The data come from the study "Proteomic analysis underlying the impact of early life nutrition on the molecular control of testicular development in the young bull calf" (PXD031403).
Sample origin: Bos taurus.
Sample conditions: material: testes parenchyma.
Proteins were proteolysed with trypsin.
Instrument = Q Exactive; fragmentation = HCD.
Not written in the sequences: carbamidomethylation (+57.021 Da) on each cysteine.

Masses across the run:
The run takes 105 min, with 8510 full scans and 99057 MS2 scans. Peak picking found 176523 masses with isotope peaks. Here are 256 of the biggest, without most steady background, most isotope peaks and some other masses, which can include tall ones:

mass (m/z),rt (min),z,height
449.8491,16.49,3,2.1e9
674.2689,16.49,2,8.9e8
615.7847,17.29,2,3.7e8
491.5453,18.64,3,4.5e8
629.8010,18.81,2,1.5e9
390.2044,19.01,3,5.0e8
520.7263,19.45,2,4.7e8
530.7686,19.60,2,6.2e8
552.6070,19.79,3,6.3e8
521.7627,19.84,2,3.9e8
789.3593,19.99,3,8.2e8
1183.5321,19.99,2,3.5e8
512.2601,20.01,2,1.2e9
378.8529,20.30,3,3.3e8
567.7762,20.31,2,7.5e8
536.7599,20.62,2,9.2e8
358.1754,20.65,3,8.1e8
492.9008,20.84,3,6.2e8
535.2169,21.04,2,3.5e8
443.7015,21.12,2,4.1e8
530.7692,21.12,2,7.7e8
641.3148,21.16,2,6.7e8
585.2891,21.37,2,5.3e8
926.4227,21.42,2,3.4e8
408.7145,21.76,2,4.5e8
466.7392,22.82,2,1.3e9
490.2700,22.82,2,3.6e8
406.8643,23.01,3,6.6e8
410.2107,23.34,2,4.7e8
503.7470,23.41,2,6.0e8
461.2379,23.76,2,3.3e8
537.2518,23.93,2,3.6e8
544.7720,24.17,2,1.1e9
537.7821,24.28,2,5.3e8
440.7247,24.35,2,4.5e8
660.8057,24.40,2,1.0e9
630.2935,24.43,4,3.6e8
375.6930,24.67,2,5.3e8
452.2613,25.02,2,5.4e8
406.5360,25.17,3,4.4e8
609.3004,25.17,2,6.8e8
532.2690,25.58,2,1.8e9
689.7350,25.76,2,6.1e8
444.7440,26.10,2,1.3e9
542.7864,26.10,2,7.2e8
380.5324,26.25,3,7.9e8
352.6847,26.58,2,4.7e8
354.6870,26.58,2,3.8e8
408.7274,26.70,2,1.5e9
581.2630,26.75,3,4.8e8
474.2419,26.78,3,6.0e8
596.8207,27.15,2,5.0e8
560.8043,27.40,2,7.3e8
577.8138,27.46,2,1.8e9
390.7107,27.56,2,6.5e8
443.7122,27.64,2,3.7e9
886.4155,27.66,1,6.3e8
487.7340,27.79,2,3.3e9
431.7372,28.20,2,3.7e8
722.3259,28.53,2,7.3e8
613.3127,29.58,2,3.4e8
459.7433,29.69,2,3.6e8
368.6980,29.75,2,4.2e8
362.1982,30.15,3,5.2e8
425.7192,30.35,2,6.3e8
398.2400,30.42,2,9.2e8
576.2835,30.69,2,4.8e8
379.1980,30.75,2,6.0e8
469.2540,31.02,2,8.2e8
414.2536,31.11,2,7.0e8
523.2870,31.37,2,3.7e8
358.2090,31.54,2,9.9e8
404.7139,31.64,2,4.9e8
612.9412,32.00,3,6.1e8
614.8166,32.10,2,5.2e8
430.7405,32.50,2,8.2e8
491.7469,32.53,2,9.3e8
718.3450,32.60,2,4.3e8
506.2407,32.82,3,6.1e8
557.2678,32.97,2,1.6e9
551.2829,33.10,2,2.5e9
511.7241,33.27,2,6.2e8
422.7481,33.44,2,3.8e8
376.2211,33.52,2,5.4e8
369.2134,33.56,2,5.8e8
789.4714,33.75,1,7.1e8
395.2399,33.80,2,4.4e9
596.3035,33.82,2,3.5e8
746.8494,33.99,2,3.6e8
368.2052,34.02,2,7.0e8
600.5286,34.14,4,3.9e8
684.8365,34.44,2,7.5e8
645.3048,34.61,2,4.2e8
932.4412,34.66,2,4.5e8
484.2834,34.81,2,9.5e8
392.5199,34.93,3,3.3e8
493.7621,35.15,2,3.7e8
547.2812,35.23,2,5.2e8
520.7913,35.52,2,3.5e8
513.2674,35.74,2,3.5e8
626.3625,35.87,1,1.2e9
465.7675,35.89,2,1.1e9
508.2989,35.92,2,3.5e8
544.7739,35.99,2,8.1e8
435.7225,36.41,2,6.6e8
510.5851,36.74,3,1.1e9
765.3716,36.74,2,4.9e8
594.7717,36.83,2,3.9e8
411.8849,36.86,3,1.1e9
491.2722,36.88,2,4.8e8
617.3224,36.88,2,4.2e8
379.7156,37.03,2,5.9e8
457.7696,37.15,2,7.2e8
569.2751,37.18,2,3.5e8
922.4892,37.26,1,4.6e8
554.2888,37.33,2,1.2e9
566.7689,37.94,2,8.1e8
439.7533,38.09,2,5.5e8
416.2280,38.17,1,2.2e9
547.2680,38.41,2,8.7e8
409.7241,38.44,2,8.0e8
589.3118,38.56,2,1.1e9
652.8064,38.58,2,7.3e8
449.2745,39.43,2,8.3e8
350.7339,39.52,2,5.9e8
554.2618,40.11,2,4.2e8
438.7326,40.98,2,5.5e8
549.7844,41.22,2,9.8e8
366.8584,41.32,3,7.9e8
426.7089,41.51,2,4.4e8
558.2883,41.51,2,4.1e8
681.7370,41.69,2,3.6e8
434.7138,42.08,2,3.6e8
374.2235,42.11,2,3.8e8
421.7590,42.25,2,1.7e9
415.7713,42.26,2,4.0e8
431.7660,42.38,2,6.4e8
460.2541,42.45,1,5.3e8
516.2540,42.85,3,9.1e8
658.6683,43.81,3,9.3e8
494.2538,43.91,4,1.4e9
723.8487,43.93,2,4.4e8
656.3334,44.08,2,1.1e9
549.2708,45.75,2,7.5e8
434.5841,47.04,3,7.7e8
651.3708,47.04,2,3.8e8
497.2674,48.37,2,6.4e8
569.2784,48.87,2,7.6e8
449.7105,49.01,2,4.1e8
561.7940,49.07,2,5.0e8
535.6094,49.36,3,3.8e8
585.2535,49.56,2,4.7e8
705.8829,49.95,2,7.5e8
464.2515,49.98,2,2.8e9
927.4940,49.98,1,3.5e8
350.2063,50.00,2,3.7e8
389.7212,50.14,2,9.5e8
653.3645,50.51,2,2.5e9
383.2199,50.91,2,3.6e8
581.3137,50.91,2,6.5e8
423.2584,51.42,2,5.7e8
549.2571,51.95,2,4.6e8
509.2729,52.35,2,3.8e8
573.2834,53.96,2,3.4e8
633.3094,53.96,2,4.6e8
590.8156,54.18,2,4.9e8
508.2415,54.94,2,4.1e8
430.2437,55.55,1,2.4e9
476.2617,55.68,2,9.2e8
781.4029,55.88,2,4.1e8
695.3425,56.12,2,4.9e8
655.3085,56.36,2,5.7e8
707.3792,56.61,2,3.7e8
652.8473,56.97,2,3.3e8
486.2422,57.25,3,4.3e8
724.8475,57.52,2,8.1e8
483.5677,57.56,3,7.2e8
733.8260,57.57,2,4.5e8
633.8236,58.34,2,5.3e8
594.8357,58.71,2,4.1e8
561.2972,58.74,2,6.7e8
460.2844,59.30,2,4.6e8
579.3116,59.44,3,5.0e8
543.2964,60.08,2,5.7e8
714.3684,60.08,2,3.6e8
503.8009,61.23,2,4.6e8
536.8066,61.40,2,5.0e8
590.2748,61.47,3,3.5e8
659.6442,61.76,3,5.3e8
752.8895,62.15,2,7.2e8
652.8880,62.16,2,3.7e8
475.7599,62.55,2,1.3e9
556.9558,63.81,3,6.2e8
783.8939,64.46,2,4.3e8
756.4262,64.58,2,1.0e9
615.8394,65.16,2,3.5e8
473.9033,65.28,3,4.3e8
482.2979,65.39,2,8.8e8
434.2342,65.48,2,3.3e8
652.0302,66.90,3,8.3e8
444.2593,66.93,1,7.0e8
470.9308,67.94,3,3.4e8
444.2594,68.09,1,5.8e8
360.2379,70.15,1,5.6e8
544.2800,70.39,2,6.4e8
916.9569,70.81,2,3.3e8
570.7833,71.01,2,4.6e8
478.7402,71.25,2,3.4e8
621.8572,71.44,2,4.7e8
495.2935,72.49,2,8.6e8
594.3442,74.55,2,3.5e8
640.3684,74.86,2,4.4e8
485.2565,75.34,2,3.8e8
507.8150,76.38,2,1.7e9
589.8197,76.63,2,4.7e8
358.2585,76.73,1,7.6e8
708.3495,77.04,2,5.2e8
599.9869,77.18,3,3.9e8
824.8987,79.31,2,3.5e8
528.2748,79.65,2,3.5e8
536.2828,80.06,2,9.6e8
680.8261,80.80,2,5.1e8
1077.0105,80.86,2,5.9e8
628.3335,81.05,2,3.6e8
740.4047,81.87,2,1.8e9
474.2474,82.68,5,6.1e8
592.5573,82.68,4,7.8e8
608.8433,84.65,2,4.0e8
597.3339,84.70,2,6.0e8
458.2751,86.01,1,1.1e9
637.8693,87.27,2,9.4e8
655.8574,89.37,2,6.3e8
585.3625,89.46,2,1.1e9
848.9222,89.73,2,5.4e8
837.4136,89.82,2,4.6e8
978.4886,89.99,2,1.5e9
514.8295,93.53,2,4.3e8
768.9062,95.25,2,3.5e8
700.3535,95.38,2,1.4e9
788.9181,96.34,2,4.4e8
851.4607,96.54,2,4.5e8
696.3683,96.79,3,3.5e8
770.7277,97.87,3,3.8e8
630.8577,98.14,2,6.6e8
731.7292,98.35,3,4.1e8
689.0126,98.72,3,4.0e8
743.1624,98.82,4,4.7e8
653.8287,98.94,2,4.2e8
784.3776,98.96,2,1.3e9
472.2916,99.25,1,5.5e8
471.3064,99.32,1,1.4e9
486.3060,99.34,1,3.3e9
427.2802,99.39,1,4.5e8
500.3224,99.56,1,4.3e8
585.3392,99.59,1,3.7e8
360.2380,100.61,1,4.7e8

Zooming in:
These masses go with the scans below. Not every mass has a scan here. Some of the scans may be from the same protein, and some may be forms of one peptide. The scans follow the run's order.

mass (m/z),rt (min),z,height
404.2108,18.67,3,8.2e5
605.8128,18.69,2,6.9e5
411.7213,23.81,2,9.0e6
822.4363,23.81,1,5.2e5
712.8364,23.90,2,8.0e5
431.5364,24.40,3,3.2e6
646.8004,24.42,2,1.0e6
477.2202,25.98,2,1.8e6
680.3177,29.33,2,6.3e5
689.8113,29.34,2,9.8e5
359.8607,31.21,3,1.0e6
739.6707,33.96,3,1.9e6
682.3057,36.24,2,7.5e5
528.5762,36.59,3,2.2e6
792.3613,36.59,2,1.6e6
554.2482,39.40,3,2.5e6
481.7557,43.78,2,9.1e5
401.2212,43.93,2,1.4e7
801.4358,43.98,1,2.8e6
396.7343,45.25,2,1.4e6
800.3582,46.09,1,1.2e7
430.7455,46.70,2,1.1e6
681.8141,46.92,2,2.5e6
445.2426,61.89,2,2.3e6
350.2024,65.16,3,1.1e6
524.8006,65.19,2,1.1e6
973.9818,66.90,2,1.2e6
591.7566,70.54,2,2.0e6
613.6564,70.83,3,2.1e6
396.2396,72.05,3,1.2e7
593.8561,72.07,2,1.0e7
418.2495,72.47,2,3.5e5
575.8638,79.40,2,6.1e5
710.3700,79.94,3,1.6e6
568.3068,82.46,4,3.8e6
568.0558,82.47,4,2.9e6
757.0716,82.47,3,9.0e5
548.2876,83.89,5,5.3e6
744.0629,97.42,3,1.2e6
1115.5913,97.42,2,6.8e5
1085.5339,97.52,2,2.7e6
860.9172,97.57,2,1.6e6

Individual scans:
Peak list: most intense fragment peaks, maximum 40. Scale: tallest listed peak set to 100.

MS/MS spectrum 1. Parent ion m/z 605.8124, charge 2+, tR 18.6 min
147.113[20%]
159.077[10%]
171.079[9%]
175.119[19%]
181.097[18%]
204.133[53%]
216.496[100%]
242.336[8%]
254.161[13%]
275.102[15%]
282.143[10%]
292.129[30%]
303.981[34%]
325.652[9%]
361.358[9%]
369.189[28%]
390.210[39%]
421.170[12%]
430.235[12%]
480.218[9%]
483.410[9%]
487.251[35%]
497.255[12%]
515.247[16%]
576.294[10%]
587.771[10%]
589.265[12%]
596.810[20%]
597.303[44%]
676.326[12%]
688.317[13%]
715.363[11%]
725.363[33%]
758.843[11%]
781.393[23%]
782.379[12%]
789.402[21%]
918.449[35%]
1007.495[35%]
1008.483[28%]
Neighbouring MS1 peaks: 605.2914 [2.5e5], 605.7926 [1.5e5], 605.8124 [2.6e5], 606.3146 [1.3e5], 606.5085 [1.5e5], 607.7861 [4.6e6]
Ions assigned: 147.11 [y1], 204.13 [y2], 430.24 [y4], 487.25 [y5], 254.16 [b2], 369.19 [b3], 497.26 [b4], 781.39 [b7], 1007.50 [b9], 480.22 [b4-NH3], 596.81 [parent-H2O(2+)], 597.30 [parent-NH3(2+)]
Candidates:
* RPDQLNGPEGK: almost certain, 99%
From: Receptor-type tyrosine-protein phosphatase C (PTPRC, A0AAA9S9Q3)

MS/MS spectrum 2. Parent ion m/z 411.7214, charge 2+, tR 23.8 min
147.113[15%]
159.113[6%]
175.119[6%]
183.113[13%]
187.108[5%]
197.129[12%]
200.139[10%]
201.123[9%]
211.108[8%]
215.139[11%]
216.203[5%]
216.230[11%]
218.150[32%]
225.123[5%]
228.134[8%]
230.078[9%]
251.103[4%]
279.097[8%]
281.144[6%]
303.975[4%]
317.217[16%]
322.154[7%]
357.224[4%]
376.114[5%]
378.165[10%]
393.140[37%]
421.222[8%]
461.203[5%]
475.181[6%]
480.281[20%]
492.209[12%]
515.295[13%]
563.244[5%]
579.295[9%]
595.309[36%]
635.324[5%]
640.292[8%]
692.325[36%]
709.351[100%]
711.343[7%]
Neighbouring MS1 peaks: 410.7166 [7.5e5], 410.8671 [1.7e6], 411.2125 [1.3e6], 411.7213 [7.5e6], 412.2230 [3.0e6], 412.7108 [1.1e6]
Ions assigned: 147.11 [y1], 218.15 [y2], 317.22 [y3], 480.28 [y4], 595.31 [y5], 709.35 [y6], 228.13 [b2], 201.12 [y2-NH3], 692.33 [y6-NH3], 211.11 [b2-NH3], 200.14 [a2], 230.08 [int(ND)], 251.10 [int(DY-CO)], 279.10 [int(DY)], 378.17 [int(DYV)], 393.14 [int(NDY)], 492.21 [int(NDYV)]
Candidates:
* INDYVAK: almost certain, 99%
From: Plasma serine protease inhibitor (SERPINA5, Q9N2I2)

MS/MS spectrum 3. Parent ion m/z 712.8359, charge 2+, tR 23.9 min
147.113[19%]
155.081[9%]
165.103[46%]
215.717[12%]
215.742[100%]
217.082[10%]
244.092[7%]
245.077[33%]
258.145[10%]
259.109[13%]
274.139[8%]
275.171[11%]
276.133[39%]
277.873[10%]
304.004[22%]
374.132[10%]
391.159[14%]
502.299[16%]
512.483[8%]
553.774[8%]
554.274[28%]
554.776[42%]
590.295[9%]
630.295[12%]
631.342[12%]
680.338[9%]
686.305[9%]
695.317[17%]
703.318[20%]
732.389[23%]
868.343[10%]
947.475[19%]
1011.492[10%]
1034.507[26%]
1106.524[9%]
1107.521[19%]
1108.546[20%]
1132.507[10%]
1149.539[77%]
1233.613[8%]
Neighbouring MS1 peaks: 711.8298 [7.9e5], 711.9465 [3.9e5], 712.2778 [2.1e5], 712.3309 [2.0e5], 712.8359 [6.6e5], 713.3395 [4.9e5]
Ions assigned: 147.11 [y1], 275.17 [y2], 502.30 [y4], 631.34 [y5], 732.39 [y6], 947.48 [y8], 1034.51 [y9], 1149.54 [y10], 276.13 [b2], 391.16 [b3], 258.15 [y2-NH3], 630.30 [y11-H2O(2+)], 259.11 [b2-NH3], 374.13 [b3-NH3], 1132.51 [b10-H2O]
Candidates:
* FQDSSQTENIQK: almost certain, 99%
From: C-type lectin domain family 12 member A (CLEC12A, A0A3Q1LJG0)

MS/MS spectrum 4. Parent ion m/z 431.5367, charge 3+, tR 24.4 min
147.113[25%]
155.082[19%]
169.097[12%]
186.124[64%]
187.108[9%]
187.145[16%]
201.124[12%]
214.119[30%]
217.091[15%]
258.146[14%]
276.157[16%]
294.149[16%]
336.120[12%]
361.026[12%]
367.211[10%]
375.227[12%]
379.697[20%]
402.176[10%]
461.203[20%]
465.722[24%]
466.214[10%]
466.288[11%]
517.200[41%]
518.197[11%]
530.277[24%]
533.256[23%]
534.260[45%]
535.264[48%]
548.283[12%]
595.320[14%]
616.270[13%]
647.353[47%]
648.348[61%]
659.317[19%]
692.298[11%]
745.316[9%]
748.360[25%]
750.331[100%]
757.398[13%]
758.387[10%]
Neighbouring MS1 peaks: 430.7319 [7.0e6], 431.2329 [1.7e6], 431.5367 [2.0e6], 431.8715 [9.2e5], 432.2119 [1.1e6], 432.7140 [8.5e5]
Ions assigned: 147.11 [y1], 294.15 [y2], 530.28 [y4], 659.32 [y5], 758.39 [y6], 379.70 [y6(2+)], 465.72 [y8(2+)], 367.21 [y3-CH4SO], 595.32 [y5-CH4SO], 402.18 [b4-H2O], 517.20 [b5-H2O], 616.27 [b6-H2O], 745.32 [b7-H2O], 336.12 [int(YGD)]
Candidates:
* QAYGDVEVHM(ox)K: almost certain, 99%
From: Receptor-type tyrosine-protein phosphatase C (PTPRC, A0AAA9S9Q3)

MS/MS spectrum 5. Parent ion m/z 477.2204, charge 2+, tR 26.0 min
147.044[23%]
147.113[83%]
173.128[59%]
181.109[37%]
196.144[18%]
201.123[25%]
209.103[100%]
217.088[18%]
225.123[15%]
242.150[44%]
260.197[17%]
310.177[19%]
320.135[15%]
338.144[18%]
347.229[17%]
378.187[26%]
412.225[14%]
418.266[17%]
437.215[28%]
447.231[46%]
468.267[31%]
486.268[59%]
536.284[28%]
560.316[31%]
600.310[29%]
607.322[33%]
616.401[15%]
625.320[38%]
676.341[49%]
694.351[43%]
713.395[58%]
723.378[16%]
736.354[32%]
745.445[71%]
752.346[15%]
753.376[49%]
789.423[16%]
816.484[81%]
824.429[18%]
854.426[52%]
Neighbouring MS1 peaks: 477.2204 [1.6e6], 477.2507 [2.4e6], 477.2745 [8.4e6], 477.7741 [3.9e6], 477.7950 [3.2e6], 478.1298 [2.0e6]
Ions assigned: 447.23 [y4], 560.32 [y5], 723.38 [y6]
Candidates:
* DDYINASR: highly likely, 90%
From: Tyrosine-protein phosphatase non-receptor type 23 (PTPN23, E1BIU7)
Probable co-eluting peptide: HAEVVASIK [z=2] - 147.11 [y1], 209.10 [b2], 260.20 [y2], 338.14 [b3], 347.23 [y3], 418.27 [y4], 437.22 [b4], 536.28 [b5], 607.32 [b6], 616.40 [y6], 694.35 [b7], 745.45 [y7], 816.48 [y8]

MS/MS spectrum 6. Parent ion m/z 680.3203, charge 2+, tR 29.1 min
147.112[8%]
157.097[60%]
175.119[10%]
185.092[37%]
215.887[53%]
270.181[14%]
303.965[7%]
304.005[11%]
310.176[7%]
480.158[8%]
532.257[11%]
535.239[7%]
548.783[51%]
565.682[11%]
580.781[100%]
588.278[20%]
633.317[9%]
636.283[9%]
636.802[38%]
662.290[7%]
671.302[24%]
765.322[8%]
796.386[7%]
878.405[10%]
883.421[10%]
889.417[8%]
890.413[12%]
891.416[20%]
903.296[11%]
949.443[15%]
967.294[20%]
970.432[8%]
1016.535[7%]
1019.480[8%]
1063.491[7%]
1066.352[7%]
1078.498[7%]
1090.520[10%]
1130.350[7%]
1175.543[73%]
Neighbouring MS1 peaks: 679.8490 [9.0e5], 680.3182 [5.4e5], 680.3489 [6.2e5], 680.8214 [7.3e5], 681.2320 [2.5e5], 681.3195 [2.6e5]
Ions assigned: 147.11 [y1], 535.24 [y5], 636.28 [y6], 765.32 [y7], 878.41 [y8], 949.44 [y9], 1078.50 [y10], 1175.54 [y11], 588.28 [y11(2+)], 636.80 [y12(2+)], 185.09 [b2], 157.10 [a2], 671.30 [parent-H2O(2+)]
Candidates:
* SPPEALETSEGDK: almost certain, 99%
From: Receptor-type tyrosine-protein phosphatase C (PTPRC, A0AAA9S9Q3)

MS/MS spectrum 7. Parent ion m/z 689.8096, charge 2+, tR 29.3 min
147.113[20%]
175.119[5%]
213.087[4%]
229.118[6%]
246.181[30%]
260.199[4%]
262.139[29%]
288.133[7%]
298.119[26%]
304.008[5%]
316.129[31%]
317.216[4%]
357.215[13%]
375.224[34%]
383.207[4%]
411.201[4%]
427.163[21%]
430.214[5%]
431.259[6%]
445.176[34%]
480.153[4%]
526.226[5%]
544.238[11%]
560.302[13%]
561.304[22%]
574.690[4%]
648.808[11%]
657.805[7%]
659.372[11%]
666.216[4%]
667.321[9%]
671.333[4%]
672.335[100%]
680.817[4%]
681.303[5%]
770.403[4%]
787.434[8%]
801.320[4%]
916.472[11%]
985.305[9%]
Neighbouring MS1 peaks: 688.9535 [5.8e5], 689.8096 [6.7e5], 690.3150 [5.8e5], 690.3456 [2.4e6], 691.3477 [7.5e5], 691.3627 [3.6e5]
Ions assigned: 147.11 [y1], 260.20 [y2], 317.22 [y3], 431.26 [y4], 560.30 [y5], 659.37 [y6], 787.43 [y7], 916.47 [y8], 770.40 [y7-NH3], 801.32 [b7-H2O], 680.82 [parent-H2O(2+)], 681.30 [parent-NH3(2+)]
Candidates:
* EGEM(ox)EQVENGLK: almost certain, 99%
From: Plasma serine protease inhibitor (SERPINA5, Q9N2I2)

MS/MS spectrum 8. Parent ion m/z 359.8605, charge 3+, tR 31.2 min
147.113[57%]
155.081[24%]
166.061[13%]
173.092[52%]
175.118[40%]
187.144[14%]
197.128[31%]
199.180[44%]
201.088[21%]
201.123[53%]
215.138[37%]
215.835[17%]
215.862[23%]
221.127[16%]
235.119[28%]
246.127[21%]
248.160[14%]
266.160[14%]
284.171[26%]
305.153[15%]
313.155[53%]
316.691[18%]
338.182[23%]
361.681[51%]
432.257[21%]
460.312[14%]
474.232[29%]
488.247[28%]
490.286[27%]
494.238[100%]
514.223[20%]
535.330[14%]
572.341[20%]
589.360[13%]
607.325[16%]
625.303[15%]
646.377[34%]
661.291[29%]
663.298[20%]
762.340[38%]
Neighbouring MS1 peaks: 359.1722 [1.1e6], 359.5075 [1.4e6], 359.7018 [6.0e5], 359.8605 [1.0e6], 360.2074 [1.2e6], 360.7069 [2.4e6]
Ions assigned: 175.12 [y1], 488.25 [y4], 625.30 [y5], 313.16 [y5(2+)], 361.68 [y6(2+)], 215.14 [a2]
Candidates:
* ELIPHESPR: almost certain, 98%
From: Ess-2 splicing factor homolog (ESS2, F6PX95)

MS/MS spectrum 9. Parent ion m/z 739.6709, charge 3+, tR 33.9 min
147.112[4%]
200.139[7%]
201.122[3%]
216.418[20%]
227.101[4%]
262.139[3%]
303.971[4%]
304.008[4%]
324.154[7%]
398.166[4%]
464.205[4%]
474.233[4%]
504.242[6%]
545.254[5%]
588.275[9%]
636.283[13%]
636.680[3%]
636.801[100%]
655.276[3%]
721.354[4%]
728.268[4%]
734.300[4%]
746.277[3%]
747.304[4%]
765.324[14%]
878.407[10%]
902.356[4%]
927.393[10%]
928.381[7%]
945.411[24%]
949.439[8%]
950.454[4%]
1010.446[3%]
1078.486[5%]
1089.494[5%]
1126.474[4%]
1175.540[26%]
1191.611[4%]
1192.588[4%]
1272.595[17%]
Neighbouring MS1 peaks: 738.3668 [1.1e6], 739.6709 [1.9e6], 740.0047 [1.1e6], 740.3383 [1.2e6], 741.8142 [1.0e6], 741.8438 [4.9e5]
Against scan 6, this peptide measures about 857.36 Da heavier. Shared peaks include scan 6's y6, y7, y8, y9, y10, y11, y11(2+) and y12(2+).
Ions assigned: 147.11 [y1], 262.14 [y2], 636.28 [y6], 765.32 [y7], 878.41 [y8], 949.44 [y9], 1078.49 [y10], 1175.54 [y11], 588.28 [y11(2+)], 1272.60 [y12], 636.80 [y12(2+)], 200.14 [b2], 945.41 [b9], 927.39 [b9-H2O], 928.38 [b9-NH3], 464.21 [b9-H2O(2+)], 227.10 [int(PE)], 324.15 [int(PPE)], 398.17 [int(PDAN)]
Candidates:
* AKPDANCTSPPEALETSEGDK: almost certain, 99%
From: Receptor-type tyrosine-protein phosphatase C (PTPRC, A0AAA9S9Q3)

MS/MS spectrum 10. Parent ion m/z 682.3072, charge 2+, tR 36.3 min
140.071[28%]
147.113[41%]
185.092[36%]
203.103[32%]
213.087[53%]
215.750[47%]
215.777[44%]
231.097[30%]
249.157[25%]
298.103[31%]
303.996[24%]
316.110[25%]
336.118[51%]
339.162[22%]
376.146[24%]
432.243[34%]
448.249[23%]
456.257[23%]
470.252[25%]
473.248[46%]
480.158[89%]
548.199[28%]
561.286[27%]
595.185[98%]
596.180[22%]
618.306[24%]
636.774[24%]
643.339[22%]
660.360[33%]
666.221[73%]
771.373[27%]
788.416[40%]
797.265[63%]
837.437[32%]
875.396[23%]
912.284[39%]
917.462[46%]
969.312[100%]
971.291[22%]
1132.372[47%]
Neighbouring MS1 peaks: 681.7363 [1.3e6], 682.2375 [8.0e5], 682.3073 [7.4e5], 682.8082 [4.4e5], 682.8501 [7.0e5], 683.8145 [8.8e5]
Ions assigned: 147.11 [y1], 432.24 [y4], 561.29 [y5], 660.36 [y6], 788.42 [y7], 917.46 [y8], 316.11 [b3], 643.34 [y6-NH3], 771.37 [y7-NH3], 298.10 [b3-H2O]
Candidates:
* EGEMEQVEN(deam)GLK: highly likely, 90%
From: Plasma serine protease inhibitor (SERPINA5, Q9N2I2)

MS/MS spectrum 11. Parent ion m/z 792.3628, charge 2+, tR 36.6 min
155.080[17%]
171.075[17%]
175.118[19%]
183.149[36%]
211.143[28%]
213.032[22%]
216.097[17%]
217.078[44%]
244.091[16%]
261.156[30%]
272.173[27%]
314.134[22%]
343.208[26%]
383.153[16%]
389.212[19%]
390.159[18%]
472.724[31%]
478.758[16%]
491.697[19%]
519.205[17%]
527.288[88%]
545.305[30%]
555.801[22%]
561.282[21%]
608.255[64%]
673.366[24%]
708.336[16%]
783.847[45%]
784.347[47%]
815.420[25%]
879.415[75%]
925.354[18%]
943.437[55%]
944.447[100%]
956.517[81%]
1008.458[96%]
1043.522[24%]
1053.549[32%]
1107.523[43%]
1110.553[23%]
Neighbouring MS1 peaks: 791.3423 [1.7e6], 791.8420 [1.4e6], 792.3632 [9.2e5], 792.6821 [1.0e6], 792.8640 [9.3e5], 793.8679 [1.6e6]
Ions assigned: 175.12 [y1], 272.17 [y2], 343.21 [y3], 561.28 [y5], 879.42 [y8], 1008.46 [y9], 1107.52 [y10], 815.42 [y8-CH4SO], 1043.52 [y10-CH4SO], 244.09 [b3-H2O], 783.85 [parent-NH3(2+)], 390.16 [int(SSSQ)], 784.35 [parent-NH3(2+) iso1]
Candidates:
* SSSSQVEGNFAM(ox)APR: almost certain, 99%
From: Protein angel homolog 1 (ANGEL1, E1B8C9)

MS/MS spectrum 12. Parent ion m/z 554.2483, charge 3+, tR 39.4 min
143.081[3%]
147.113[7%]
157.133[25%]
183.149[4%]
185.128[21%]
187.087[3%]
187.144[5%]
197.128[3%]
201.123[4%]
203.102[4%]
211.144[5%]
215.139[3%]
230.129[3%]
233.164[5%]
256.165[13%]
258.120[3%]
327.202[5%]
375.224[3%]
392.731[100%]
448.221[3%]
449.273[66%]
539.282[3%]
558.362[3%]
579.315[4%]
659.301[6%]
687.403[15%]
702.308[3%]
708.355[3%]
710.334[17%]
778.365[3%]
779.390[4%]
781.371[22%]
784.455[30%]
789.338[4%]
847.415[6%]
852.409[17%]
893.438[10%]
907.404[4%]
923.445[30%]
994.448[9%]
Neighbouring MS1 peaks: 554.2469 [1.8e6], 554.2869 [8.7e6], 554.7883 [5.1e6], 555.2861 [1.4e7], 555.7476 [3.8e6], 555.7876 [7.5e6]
Ions assigned: 147.11 [y1], 702.31 [y12(2+)], 258.12 [b2], 230.13 [a2]
Candidates:
* AWMEENEEGTHSLK: about even, 50%
* IDDPTDSKPEDWDK: less likely, 15%
From: Intercellular adhesion molecule 1 (ICAM1, Q95132), if the peptide is right
Probable co-eluting peptide: ALAAAGYDVEK [z=2] - 185.13 [b2], 256.17 [b3], 327.20 [b4], 375.22 [y3], 710.33 [y6], 781.37 [y7], 852.41 [y8], 923.45 [y9]

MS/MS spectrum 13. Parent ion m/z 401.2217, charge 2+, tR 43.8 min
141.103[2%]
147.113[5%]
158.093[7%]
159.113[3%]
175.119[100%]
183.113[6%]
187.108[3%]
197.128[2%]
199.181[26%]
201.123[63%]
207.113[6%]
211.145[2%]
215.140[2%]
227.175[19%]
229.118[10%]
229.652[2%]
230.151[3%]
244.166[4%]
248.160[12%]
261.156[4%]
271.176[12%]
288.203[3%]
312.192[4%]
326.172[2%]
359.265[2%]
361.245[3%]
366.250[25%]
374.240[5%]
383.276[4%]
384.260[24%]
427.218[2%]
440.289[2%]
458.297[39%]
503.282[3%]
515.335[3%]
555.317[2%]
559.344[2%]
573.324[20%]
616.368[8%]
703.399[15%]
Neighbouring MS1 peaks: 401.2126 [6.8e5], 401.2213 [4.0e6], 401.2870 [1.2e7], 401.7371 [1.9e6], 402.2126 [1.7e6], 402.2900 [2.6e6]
Ions assigned: 147.11 [y1], 248.16 [y2], 361.25 [y3], 458.30 [y4], 229.65 [y4(2+)], 573.32 [y5], 229.12 [b2], 230.15 [y2-H2O], 440.29 [y4-H2O], 555.32 [y5-H2O], 201.12 [a2], 312.19 [int(PLT)], 326.17 [int(LDP)], 427.22 [int(DPLT)]
Candidates:
* DLDPLTK: almost certain, 99%
From: Serpin A3-8 (SERPINA3-8, A6QPQ2)

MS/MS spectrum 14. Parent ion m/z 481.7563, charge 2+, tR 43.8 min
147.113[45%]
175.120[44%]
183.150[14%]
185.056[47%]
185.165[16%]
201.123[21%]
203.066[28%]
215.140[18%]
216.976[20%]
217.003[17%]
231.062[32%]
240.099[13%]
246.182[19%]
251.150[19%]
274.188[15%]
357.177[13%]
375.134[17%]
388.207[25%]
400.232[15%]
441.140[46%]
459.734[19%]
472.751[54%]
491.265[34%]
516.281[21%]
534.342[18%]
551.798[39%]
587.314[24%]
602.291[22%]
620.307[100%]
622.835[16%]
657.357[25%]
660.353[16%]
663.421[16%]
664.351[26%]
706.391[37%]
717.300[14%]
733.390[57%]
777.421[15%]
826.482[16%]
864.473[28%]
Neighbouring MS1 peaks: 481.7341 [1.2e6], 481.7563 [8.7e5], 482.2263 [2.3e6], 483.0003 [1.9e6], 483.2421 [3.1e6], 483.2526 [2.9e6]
Ions assigned: 175.12 [y1], 274.19 [y2], 534.34 [y4], 706.39 [y6], 240.10 [b2-NH3], 472.75 [parent-H2O(2+)]
Candidates:
* QQGDFLVR: more likely than not, 75%
From: Tyrosine-protein kinase (FER, E1BNE0), if the peptide is right

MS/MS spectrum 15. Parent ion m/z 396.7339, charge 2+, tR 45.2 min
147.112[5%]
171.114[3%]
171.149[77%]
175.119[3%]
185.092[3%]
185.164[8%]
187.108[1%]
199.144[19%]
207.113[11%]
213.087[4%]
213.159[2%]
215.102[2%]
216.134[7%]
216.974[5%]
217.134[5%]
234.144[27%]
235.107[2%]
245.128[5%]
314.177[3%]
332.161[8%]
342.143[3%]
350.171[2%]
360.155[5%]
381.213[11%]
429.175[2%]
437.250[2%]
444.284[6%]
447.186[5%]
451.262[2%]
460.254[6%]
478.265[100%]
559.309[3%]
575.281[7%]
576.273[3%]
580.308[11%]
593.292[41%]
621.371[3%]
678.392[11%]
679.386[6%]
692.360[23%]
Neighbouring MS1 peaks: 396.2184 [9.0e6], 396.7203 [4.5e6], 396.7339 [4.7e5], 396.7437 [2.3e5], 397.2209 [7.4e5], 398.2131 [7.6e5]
Ions assigned: none
Candidates: unassigned

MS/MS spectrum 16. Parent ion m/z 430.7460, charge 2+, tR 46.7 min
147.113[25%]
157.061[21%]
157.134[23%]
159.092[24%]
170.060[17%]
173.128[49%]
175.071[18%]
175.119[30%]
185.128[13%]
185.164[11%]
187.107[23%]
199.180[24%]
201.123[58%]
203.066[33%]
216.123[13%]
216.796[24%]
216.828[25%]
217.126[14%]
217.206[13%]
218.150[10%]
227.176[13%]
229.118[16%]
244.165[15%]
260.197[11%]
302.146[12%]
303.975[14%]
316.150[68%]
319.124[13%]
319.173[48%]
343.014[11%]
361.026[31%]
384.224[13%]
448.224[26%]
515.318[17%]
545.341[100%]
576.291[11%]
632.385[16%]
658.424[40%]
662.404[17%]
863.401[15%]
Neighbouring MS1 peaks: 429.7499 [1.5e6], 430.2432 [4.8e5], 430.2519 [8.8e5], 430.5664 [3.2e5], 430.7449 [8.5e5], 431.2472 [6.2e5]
Ions assigned: 175.12 [y1], 319.17 [y3], 545.34 [y5], 658.42 [y6], 203.07 [b2], 316.15 [b3], 302.15 [y3-NH3], 175.07 [a2]
Candidates:
* SDLLLSGR: about even, 50%
From: Protein arginine N-methyltransferase 5 (PRMT5, A7YW45), if the peptide is right

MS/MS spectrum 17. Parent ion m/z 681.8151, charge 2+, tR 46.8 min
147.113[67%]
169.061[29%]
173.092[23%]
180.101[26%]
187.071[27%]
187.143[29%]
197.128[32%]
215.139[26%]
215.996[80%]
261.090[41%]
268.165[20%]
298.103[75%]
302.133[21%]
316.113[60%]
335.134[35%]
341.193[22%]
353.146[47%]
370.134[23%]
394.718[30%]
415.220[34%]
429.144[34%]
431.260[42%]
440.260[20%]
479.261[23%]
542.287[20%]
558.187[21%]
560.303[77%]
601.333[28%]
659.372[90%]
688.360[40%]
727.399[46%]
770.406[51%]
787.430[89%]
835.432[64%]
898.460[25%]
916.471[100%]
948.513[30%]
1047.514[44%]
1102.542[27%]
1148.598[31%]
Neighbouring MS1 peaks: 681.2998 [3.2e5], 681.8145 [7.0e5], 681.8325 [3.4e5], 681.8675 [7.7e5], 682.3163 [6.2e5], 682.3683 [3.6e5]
Against scan 10, this peptide measures about 0.98 Da lighter. Shared peaks include that scan's b3 and y1. Moved by the same mass: that scan's y4 to 431.26, y5 to 560.30, y6 to 659.37, y7 to 787.43, y8 to 916.47.
Ions assigned: 147.11 [y1], 431.26 [y4], 560.30 [y5], 659.37 [y6], 787.43 [y7], 916.47 [y8], 1047.51 [y9], 187.07 [b2], 316.11 [b3], 542.29 [y5-H2O], 770.41 [y7-NH3], 898.46 [y8-H2O], 169.06 [b2-H2O], 298.10 [b3-H2O], 429.14 [b4-H2O], 558.19 [b5-H2O], 261.09 [int(EM)]
Candidates:
* EGEMEQVENGLK: almost certain, 99%
From: Plasma serine protease inhibitor (SERPINA5, Q9N2I2)
Probable co-eluting peptide: ITAEIFSPNDKK [z=2] - 215.14 [b2], 415.22 [b4], 601.33 [y5], 688.36 [y6], 835.43 [y7], 948.51 [y8], 1148.60 [y10]

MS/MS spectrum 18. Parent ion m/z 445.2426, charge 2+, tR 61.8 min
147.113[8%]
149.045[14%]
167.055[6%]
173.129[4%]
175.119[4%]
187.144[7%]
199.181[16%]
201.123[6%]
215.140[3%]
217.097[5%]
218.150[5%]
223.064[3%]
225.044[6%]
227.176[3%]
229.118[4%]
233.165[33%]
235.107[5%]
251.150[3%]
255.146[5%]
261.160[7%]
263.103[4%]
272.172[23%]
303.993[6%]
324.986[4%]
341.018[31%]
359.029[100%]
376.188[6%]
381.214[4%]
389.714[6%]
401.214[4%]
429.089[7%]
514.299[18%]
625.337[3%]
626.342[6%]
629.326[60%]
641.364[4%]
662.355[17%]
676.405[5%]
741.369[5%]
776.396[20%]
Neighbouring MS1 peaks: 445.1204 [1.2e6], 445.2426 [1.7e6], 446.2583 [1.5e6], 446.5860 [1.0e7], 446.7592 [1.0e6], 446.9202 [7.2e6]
Ions assigned: 175.12 [y1], 272.17 [y2], 401.21 [y3], 514.30 [y4], 629.33 [y5], 776.40 [y6], 261.16 [b2], 376.19 [b3], 255.15 [y2-NH3], 233.17 [a2]
Candidates:
* LFDIEPR: almost certain, 99%
From: Lambda-crystallin homolog (CRYL1, Q8SPX7)

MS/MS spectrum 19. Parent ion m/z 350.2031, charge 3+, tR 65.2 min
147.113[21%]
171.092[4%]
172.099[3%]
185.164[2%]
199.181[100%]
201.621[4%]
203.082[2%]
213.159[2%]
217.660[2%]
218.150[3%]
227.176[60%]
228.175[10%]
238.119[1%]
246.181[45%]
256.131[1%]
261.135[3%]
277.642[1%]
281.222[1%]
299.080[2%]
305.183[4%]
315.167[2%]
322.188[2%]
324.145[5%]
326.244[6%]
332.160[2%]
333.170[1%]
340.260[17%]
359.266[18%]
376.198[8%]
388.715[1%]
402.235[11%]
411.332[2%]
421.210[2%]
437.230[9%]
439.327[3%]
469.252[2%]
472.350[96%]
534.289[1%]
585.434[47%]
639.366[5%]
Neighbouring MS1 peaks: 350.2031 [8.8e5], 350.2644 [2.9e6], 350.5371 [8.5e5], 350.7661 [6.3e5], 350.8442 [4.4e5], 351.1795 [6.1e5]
Ions assigned: 147.11 [y1], 218.15 [y2], 305.18 [y3], 402.24 [y4], 201.62 [y4(2+)], 324.15 [b2], 437.23 [b3], 534.29 [b4]
Candidates:
* WHIPIPSAK: highly likely, 90%
From: Transmembrane protein 87A (TMEM87A, A0AAA9TJA9)

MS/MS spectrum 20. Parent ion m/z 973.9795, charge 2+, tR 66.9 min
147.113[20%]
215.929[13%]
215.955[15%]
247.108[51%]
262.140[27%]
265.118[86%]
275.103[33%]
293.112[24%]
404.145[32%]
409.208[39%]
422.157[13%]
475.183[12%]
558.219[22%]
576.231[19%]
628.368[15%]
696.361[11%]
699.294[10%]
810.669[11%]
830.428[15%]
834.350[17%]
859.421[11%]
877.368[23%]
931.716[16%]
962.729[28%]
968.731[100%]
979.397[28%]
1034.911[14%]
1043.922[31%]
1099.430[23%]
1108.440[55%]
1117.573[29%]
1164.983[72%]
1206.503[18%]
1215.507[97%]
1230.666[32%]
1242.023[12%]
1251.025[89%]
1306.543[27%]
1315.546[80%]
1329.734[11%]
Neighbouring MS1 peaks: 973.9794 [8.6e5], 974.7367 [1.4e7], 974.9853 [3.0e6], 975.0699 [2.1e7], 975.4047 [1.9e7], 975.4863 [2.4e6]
Ions assigned: 147.11 [y1], 262.14 [y2], 628.37 [y6], 830.43 [y8], 1117.57 [y11], 1230.67 [y12], 1329.73 [y13], 699.29 [b7-H2O]
Candidates:
* EEGSSQVLSTVSDGPLVDK: highly likely, 90%
From: Protein angel homolog 1 (ANGEL1, E1B8C9)

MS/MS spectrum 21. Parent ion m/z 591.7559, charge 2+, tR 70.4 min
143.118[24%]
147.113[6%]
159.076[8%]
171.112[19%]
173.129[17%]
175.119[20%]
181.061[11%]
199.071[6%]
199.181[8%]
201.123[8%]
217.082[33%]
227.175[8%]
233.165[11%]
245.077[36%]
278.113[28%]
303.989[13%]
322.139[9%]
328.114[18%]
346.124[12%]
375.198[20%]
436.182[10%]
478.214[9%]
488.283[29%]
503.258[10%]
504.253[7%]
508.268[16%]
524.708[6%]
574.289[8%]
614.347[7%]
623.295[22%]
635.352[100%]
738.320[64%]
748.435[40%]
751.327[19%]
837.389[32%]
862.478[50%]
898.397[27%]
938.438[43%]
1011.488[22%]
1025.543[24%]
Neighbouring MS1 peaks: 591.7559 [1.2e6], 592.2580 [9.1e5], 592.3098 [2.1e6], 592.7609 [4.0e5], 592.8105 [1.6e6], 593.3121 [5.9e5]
Ions assigned: 175.12 [y1], 508.27 [y3], 623.30 [y4], 738.32 [y5], 837.39 [y6], 938.44 [y7], 245.08 [b2], 346.12 [b3], 328.11 [b3-H2O], 217.08 [a2]
Candidates:
* DETVDDFWR: almost certain, 99%
From: Receptor-type tyrosine-protein phosphatase C (PTPRC, A0AAA9S9Q3)
Probable co-eluting peptide: AVLFCLSEDK [z=2] - 147.11 [y1], 171.11 [b2], 478.21 [y4], 751.33 [y6], 898.40 [y7], 1011.49 [y8]

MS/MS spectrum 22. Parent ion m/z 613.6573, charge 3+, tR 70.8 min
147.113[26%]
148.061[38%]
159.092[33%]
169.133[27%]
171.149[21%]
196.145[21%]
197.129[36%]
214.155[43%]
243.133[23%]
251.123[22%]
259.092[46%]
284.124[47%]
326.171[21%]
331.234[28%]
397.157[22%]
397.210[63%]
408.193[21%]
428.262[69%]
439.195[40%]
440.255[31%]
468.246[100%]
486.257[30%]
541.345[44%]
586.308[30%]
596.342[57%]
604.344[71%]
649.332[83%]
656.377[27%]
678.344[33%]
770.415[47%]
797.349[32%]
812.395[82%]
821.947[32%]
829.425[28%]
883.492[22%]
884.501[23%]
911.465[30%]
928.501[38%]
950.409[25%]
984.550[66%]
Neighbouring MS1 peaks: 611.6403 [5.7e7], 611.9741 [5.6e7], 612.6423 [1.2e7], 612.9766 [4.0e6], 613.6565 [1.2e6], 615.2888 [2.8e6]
Ions assigned: 148.06 [y1], 586.31 [y5], 829.43 [y7], 928.50 [y8], 439.20 [b4], 649.33 [b6], 812.40 [b7], 911.47 [b8], 259.09 [y2-H2O]
Candidates:
* HTEAPLYVVDKPVLEE: highly likely, 90%
From: Inactive tyrosine-protein kinase 7 (PTK7, A0AAA9SE56)

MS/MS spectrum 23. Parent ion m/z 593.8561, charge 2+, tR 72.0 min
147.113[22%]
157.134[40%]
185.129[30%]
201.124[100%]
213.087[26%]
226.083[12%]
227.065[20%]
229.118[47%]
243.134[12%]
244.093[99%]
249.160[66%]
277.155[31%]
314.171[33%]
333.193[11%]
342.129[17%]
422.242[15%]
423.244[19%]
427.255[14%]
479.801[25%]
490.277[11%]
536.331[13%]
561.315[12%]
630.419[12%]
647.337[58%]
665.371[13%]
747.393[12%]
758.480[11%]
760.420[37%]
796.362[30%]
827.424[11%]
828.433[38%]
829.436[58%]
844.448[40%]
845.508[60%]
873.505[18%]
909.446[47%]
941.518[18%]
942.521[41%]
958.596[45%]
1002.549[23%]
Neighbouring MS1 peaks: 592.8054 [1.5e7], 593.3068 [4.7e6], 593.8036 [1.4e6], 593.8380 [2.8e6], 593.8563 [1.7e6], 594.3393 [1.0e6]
Ions assigned: 147.11 [y1], 630.42 [y5], 758.48 [y6], 845.51 [y7], 958.60 [y8], 479.80 [y8(2+)], 229.12 [b2], 201.12 [a2]
Candidates:
* DILSQLEIKK: almost certain, 99%
From: Serpin A3-8 (SERPINA3-8, A6QPQ2)
Probable co-eluting peptide: AIEILGGELGSK [z=2] - 185.13 [b2], 314.17 [b3], 427.26 [b4], 647.34 [y7], 760.42 [y8], 873.51 [y9], 1002.55 [y10]

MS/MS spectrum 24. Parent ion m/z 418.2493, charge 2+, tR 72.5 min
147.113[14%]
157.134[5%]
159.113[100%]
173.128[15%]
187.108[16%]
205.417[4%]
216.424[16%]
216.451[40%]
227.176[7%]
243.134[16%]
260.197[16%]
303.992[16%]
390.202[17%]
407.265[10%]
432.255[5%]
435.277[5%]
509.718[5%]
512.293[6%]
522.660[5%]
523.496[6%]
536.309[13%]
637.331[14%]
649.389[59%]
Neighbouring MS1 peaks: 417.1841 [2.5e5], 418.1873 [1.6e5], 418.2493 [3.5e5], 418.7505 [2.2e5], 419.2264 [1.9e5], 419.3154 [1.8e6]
Ions assigned: 147.11 [y1], 260.20 [y2], 407.27 [y3], 536.31 [y4], 649.39 [y5], 187.11 [b2], 159.11 [a2], 243.13 [int(LE)], 390.20 [int(LEF)]
Candidates:
* SVLEFIK: almost certain, 99%
From: C-type lectin domain family 12 member A (CLEC12A, A0A3Q1LJG0)

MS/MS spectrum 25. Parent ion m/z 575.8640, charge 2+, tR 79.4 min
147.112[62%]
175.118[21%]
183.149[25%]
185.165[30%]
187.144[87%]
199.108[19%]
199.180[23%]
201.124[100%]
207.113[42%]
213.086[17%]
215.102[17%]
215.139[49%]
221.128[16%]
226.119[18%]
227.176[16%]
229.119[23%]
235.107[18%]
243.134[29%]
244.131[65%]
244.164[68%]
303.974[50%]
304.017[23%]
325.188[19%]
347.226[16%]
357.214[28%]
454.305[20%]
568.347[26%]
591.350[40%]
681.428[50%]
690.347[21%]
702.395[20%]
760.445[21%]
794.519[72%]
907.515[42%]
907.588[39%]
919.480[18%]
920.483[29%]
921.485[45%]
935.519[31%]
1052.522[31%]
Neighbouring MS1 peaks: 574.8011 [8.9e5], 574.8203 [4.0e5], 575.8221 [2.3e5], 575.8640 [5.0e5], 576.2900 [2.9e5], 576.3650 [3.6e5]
Ions assigned: 147.11 [y1], 244.16 [y2], 454.31 [y4], 568.35 [y5], 681.43 [y6], 794.52 [y7], 907.59 [y8], 244.13 [b3], 357.21 [b4], 226.12 [b3-H2O], 325.19 [int(LNP)]
Candidates:
* SGVILLNPIPK: almost certain, 99%
From: Tyrosine-protein kinase (FER, E1BNE0)

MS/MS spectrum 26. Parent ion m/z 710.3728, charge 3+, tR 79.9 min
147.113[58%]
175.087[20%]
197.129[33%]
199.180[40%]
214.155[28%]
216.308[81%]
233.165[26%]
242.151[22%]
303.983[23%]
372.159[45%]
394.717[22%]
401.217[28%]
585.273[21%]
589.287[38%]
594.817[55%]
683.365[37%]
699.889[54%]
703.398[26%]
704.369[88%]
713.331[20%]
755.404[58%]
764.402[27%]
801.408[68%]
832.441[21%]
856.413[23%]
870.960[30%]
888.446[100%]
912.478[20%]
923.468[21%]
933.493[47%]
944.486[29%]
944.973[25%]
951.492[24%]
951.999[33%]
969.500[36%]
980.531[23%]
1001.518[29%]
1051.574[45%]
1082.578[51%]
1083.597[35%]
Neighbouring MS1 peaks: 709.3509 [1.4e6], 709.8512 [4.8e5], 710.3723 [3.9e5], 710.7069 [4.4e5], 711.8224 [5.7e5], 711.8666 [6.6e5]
Ions assigned: 147.11 [y1], 980.53 [y8], 1051.57 [y9], 594.82 [y10(2+)], 699.89 [y12(2+)], 764.40 [y13(2+)], 870.96 [y15(2+)], 944.49 [y16(2+)], 242.15 [b2], 755.40 [y13-H2O(2+)], 912.48 [y16-CH4SO(2+)], 372.16 [b3-NH3], 585.27 [b5-NH3], 713.33 [b6-H2O], 923.47 [b8-H2O], 214.16 [a2], 704.37 [parent-H2O(3+)]
Candidates:
* QLM(ox)NVEPIHADVLLETYK: highly likely, 90%
From: Receptor-type tyrosine-protein phosphatase C (PTPRC, A0AAA9S9Q3)

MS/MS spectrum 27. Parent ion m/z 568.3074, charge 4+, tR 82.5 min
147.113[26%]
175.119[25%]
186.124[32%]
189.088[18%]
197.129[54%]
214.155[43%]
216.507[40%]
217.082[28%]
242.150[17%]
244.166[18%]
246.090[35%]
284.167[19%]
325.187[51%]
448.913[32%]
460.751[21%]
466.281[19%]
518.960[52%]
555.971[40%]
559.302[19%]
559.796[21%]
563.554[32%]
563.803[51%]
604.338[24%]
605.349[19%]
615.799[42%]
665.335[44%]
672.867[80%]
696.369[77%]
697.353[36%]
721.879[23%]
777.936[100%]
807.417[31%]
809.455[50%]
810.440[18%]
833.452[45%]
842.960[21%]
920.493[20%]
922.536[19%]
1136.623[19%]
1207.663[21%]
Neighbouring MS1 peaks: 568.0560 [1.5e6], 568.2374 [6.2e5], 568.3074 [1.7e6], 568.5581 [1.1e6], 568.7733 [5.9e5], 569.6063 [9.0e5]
Ions assigned: 175.12 [y1], 466.28 [y3], 284.17 [y4(2+)], 696.37 [y5], 809.46 [y6], 922.54 [y7], 1136.62 [y9], 1207.66 [y10], 604.34 [y10(2+)], 672.87 [y11(2+)], 448.91 [y11(3+)], 777.94 [y13(2+)], 518.96 [y13(3+)], 242.15 [b2], 833.45 [y14-H2O(2+)], 615.80 [b11-H2O(2+)], 665.34 [b12-H2O(2+)], 721.88 [b13-H2O(2+)], 214.16 [a2], 563.55 [parent-H2O(4+)], 563.80 [parent-NH3(4+)], 246.09 [int(MN)]
Candidates:
* QLMNVEPIHADVLLETYKR picked at isotope +1: almost certain, 98%
From: Receptor-type tyrosine-protein phosphatase C (PTPRC, A0AAA9S9Q3)

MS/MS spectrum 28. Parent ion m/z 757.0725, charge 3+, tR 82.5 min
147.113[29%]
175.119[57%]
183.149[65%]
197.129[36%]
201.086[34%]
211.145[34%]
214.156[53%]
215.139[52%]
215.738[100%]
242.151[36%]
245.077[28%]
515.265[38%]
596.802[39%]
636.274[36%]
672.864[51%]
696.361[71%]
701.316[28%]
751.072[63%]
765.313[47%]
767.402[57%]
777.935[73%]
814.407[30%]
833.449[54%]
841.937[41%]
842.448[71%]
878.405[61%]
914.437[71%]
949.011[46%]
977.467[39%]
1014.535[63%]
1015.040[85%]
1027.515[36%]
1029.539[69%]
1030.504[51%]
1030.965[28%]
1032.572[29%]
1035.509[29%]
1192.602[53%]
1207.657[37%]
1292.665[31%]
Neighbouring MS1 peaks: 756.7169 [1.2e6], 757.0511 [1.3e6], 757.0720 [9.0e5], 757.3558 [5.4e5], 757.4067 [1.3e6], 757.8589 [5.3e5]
Ions assigned: 175.12 [y1], 696.36 [y5], 1207.66 [y10], 672.86 [y11(2+)], 777.94 [y13(2+)], 842.45 [y14(2+)], 949.01 [y16(2+)], 1014.54 [y17(2+)], 242.15 [b2], 833.45 [y14-H2O(2+)], 214.16 [a2], 751.07 [parent-H2O(3+)], 1015.04 [y17(2+) iso1]
Candidates:
* QLMNVEPIHADVLLETYKR: highly likely, 90%
From: Receptor-type tyrosine-protein phosphatase C (PTPRC, A0AAA9S9Q3)

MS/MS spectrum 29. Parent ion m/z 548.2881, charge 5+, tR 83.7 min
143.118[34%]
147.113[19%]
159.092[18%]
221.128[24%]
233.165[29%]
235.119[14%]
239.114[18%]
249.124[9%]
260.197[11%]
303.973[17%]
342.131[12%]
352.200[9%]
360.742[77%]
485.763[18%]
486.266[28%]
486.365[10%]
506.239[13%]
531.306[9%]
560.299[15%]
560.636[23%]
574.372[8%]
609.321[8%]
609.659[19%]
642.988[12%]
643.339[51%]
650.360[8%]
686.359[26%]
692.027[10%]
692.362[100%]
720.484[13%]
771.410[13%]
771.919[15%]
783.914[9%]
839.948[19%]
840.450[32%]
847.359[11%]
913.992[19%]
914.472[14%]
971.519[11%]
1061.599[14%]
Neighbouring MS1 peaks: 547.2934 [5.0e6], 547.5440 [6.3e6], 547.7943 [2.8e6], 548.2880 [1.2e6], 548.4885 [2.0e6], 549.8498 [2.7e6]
Ions assigned: 147.11 [y1], 260.20 [y2], 486.37 [y4], 720.48 [y6], 360.74 [y6(2+)], 1061.60 [y9], 531.31 [y9(2+)], 783.91 [y14(2+)], 650.36 [b6], 143.12 [a2], 342.13 [int(PED)], 352.20 [int(THI)], 506.24 [int(PDHGV)], 574.37 [int(PHLLL)], 159.09 [immonium W]
Candidates:
* AVTHIQFTSWPDHGVPEDPHLLLK: highly likely, 90%
From: Receptor-type tyrosine-protein phosphatase C (PTPRC, A0AAA9S9Q3)

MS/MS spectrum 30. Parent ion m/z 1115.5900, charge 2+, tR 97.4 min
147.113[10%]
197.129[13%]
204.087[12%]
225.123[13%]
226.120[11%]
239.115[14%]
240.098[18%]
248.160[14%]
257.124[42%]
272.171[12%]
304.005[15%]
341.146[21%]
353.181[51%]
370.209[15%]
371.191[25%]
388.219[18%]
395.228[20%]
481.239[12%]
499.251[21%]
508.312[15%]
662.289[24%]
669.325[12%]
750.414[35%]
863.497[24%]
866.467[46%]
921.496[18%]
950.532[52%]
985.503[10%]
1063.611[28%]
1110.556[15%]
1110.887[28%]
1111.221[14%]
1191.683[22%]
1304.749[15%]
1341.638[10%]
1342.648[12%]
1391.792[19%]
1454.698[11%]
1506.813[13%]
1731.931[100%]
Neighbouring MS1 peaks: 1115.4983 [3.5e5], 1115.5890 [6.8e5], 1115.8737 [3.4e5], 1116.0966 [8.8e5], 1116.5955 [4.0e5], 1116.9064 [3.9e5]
Ions assigned: 147.11 [y1], 248.16 [y2], 395.23 [y3], 508.31 [y4], 750.41 [y7], 863.50 [y8], 950.53 [y9], 1063.61 [y10], 1304.75 [y12], 1391.79 [y13], 1506.81 [y14], 1731.93 [y16], 866.47 [y16(2+)], 371.19 [b3], 499.25 [b4], 921.50 [y17-H2O(2+)], 225.12 [b2-H2O], 353.18 [b3-H2O], 481.24 [b4-H2O], 226.12 [int(QP)], 257.12 [int(QQ)], 341.15 [int(PQD)], 370.21 [int(LQQ)]
Candidates:
* ELQQPQDSLQLSLGNALFTK: almost certain, 99%
From: Plasma serine protease inhibitor (SERPINA5, Q9N2I2)

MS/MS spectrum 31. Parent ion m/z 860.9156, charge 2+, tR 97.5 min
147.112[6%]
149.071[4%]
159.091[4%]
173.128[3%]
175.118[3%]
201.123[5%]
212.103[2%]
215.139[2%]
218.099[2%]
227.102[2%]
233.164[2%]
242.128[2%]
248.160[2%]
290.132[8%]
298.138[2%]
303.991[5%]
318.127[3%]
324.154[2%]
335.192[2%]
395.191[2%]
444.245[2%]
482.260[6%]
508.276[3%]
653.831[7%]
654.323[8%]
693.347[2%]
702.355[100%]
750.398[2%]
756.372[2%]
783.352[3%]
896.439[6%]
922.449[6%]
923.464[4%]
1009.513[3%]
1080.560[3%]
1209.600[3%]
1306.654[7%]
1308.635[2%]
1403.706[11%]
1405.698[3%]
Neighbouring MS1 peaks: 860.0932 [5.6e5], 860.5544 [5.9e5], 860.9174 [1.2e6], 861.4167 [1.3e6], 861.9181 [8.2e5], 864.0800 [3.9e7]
Ions assigned: 147.11 [y1], 248.16 [y2], 335.19 [y3], 482.26 [y4], 783.35 [y7], 896.44 [y8], 1009.51 [y9], 1080.56 [y10], 1209.60 [y11], 1306.65 [y12], 653.83 [y12(2+)], 1403.71 [y13], 702.36 [y13(2+)], 318.13 [b2], 693.35 [y13-H2O(2+)], 290.13 [a2], 227.10 [int(PE)], 298.14 [int(PEA)], 324.15 [int(PPE)], 395.19 [int(PPEA)], 508.28 [int(PPEAI)], 159.09 [immonium W]
Candidates:
* WMPPEAILEGDFSTK: almost certain, 99%
From: Inactive tyrosine-protein kinase 7 (PTK7, A0AAA9SE56)

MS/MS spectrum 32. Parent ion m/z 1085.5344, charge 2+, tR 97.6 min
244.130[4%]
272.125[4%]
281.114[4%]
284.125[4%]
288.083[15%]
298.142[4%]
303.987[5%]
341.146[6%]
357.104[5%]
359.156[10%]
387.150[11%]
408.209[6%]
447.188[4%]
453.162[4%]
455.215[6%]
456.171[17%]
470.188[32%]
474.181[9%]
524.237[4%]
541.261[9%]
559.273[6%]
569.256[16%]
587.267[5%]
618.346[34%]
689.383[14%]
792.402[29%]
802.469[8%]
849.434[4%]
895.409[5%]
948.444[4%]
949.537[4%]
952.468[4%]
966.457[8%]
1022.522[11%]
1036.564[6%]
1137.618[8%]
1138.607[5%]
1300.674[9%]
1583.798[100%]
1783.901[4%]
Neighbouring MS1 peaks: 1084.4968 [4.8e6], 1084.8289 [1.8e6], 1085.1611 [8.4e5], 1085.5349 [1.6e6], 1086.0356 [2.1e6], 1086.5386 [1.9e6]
Ions assigned: 408.21 [y4], 618.35 [y6], 689.38 [y7], 802.47 [y8], 949.54 [y9], 1036.56 [y10], 1137.62 [y11], 1300.67 [y12], 1583.80 [y15], 792.40 [y15(2+)], 1783.90 [y17], 288.08 [b3], 387.15 [b4], 474.18 [b5], 587.27 [b6], 456.17 [b5-H2O], 569.26 [b6-H2O], 359.16 [a4], 559.27 [a6], 244.13 [int(GVS)], 272.13 [int(DGV)], 284.13 [int(PGE)], 447.19 [int(PGEY)]
Candidates:
* DDGVSIPGEYTSFLAPISSSK: almost certain, 99%
From: Protein arginine N-methyltransferase 5 (PRMT5, A7YW45)

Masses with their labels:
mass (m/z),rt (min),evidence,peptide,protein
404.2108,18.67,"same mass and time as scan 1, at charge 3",RPDQLNGPEGK,PTPRC
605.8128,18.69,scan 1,RPDQLNGPEGK,PTPRC
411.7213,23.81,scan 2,INDYVAK,SERPINA5
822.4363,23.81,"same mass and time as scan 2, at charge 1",INDYVAK,SERPINA5
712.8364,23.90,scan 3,FQDSSQTENIQK,CLEC12A
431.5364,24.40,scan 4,QAYGDVEVHM(ox)K,PTPRC
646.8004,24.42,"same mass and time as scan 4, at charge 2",QAYGDVEVHM(ox)K,PTPRC
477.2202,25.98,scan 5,DDYINASR,PTPN23
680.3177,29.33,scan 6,SPPEALETSEGDK,PTPRC
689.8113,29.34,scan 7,EGEM(ox)EQVENGLK,SERPINA5
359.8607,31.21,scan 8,ELIPHESPR,ESS2
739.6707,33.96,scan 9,AKPDANCTSPPEALETSEGDK,PTPRC
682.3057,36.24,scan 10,EGEMEQVEN(deam)GLK,SERPINA5
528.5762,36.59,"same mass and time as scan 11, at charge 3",SSSSQVEGNFAM(ox)APR,ANGEL1
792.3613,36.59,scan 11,SSSSQVEGNFAM(ox)APR,ANGEL1
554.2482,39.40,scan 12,AWMEENEEGTHSLK (uncertain),"ICAM1, if the peptide is right"
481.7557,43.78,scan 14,QQGDFLVR (uncertain),"FER, if the peptide is right"
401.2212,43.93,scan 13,DLDPLTK,SERPINA3-8
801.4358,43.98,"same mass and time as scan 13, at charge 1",DLDPLTK,SERPINA3-8
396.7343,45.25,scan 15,no label,-
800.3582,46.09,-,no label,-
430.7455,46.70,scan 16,SDLLLSGR (only a guess),"PRMT5, if the peptide is right"
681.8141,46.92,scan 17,EGEMEQVENGLK,SERPINA5
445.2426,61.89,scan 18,LFDIEPR,CRYL1
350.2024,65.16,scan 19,WHIPIPSAK,TMEM87A
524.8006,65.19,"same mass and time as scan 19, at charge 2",WHIPIPSAK,TMEM87A
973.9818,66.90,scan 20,EEGSSQVLSTVSDGPLVDK,ANGEL1
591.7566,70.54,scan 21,DETVDDFWR,PTPRC
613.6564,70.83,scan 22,HTEAPLYVVDKPVLEE,PTK7
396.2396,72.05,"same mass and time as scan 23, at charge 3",DILSQLEIKK,SERPINA3-8
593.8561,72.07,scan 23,DILSQLEIKK,SERPINA3-8
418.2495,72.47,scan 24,SVLEFIK,CLEC12A
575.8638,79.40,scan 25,SGVILLNPIPK,FER
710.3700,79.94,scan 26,QLM(ox)NVEPIHADVLLETYK,PTPRC
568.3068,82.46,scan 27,QLMNVEPIHADVLLETYKR picked at isotope +1,PTPRC
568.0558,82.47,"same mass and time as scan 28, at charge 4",QLMNVEPIHADVLLETYKR,PTPRC
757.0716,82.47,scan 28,QLMNVEPIHADVLLETYKR,PTPRC
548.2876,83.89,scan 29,AVTHIQFTSWPDHGVPEDPHLLLK,PTPRC
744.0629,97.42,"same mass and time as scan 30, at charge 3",ELQQPQDSLQLSLGNALFTK,SERPINA5
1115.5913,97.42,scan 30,ELQQPQDSLQLSLGNALFTK,SERPINA5
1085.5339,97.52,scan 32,DDGVSIPGEYTSFLAPISSSK,PRMT5
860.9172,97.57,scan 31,WMPPEAILEGDFSTK,PTK7

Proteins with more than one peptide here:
- Scans 1, 4, 6, 9, 21, 26, 27, 28 and 29: 8 peptides of Receptor-type tyrosine-protein phosphatase C (PTPRC, A0AAA9S9Q3). These scans cover residues 536-546, 655-673, 759-767, 839-862, 1110-1120 and 1284-1304 of its 1334 residues.
- Scans 2, 7, 10, 17 and 30: 3 peptides of Plasma serine protease inhibitor (SERPINA5, Q9N2I2). These scans cover residues 113-132, 168-174 and 268-279 of its 404 residues.
- Scans 3 and 24: 2 peptides of C-type lectin domain family 12 member A (CLEC12A, A0A3Q1LJG0). These scans cover residues 12-23 and 170-176 of its 264 residues.
- Scans 11 and 20: 2 peptides of Protein angel homolog 1 (ANGEL1, E1B8C9). These scans cover residues 36-50 and 66-84 of its 667 residues.
- Scans 13 and 23: 2 peptides of Serpin A3-8 (SERPINA3-8, A6QPQ2). These scans cover residues 195-201 and 323-332 of its 418 residues.
- Scans 22 and 31: 2 peptides of Inactive tyrosine-protein kinase 7 (PTK7, A0AAA9SE56). These scans cover residues 680-695 and 978-992 of its 1076 residues.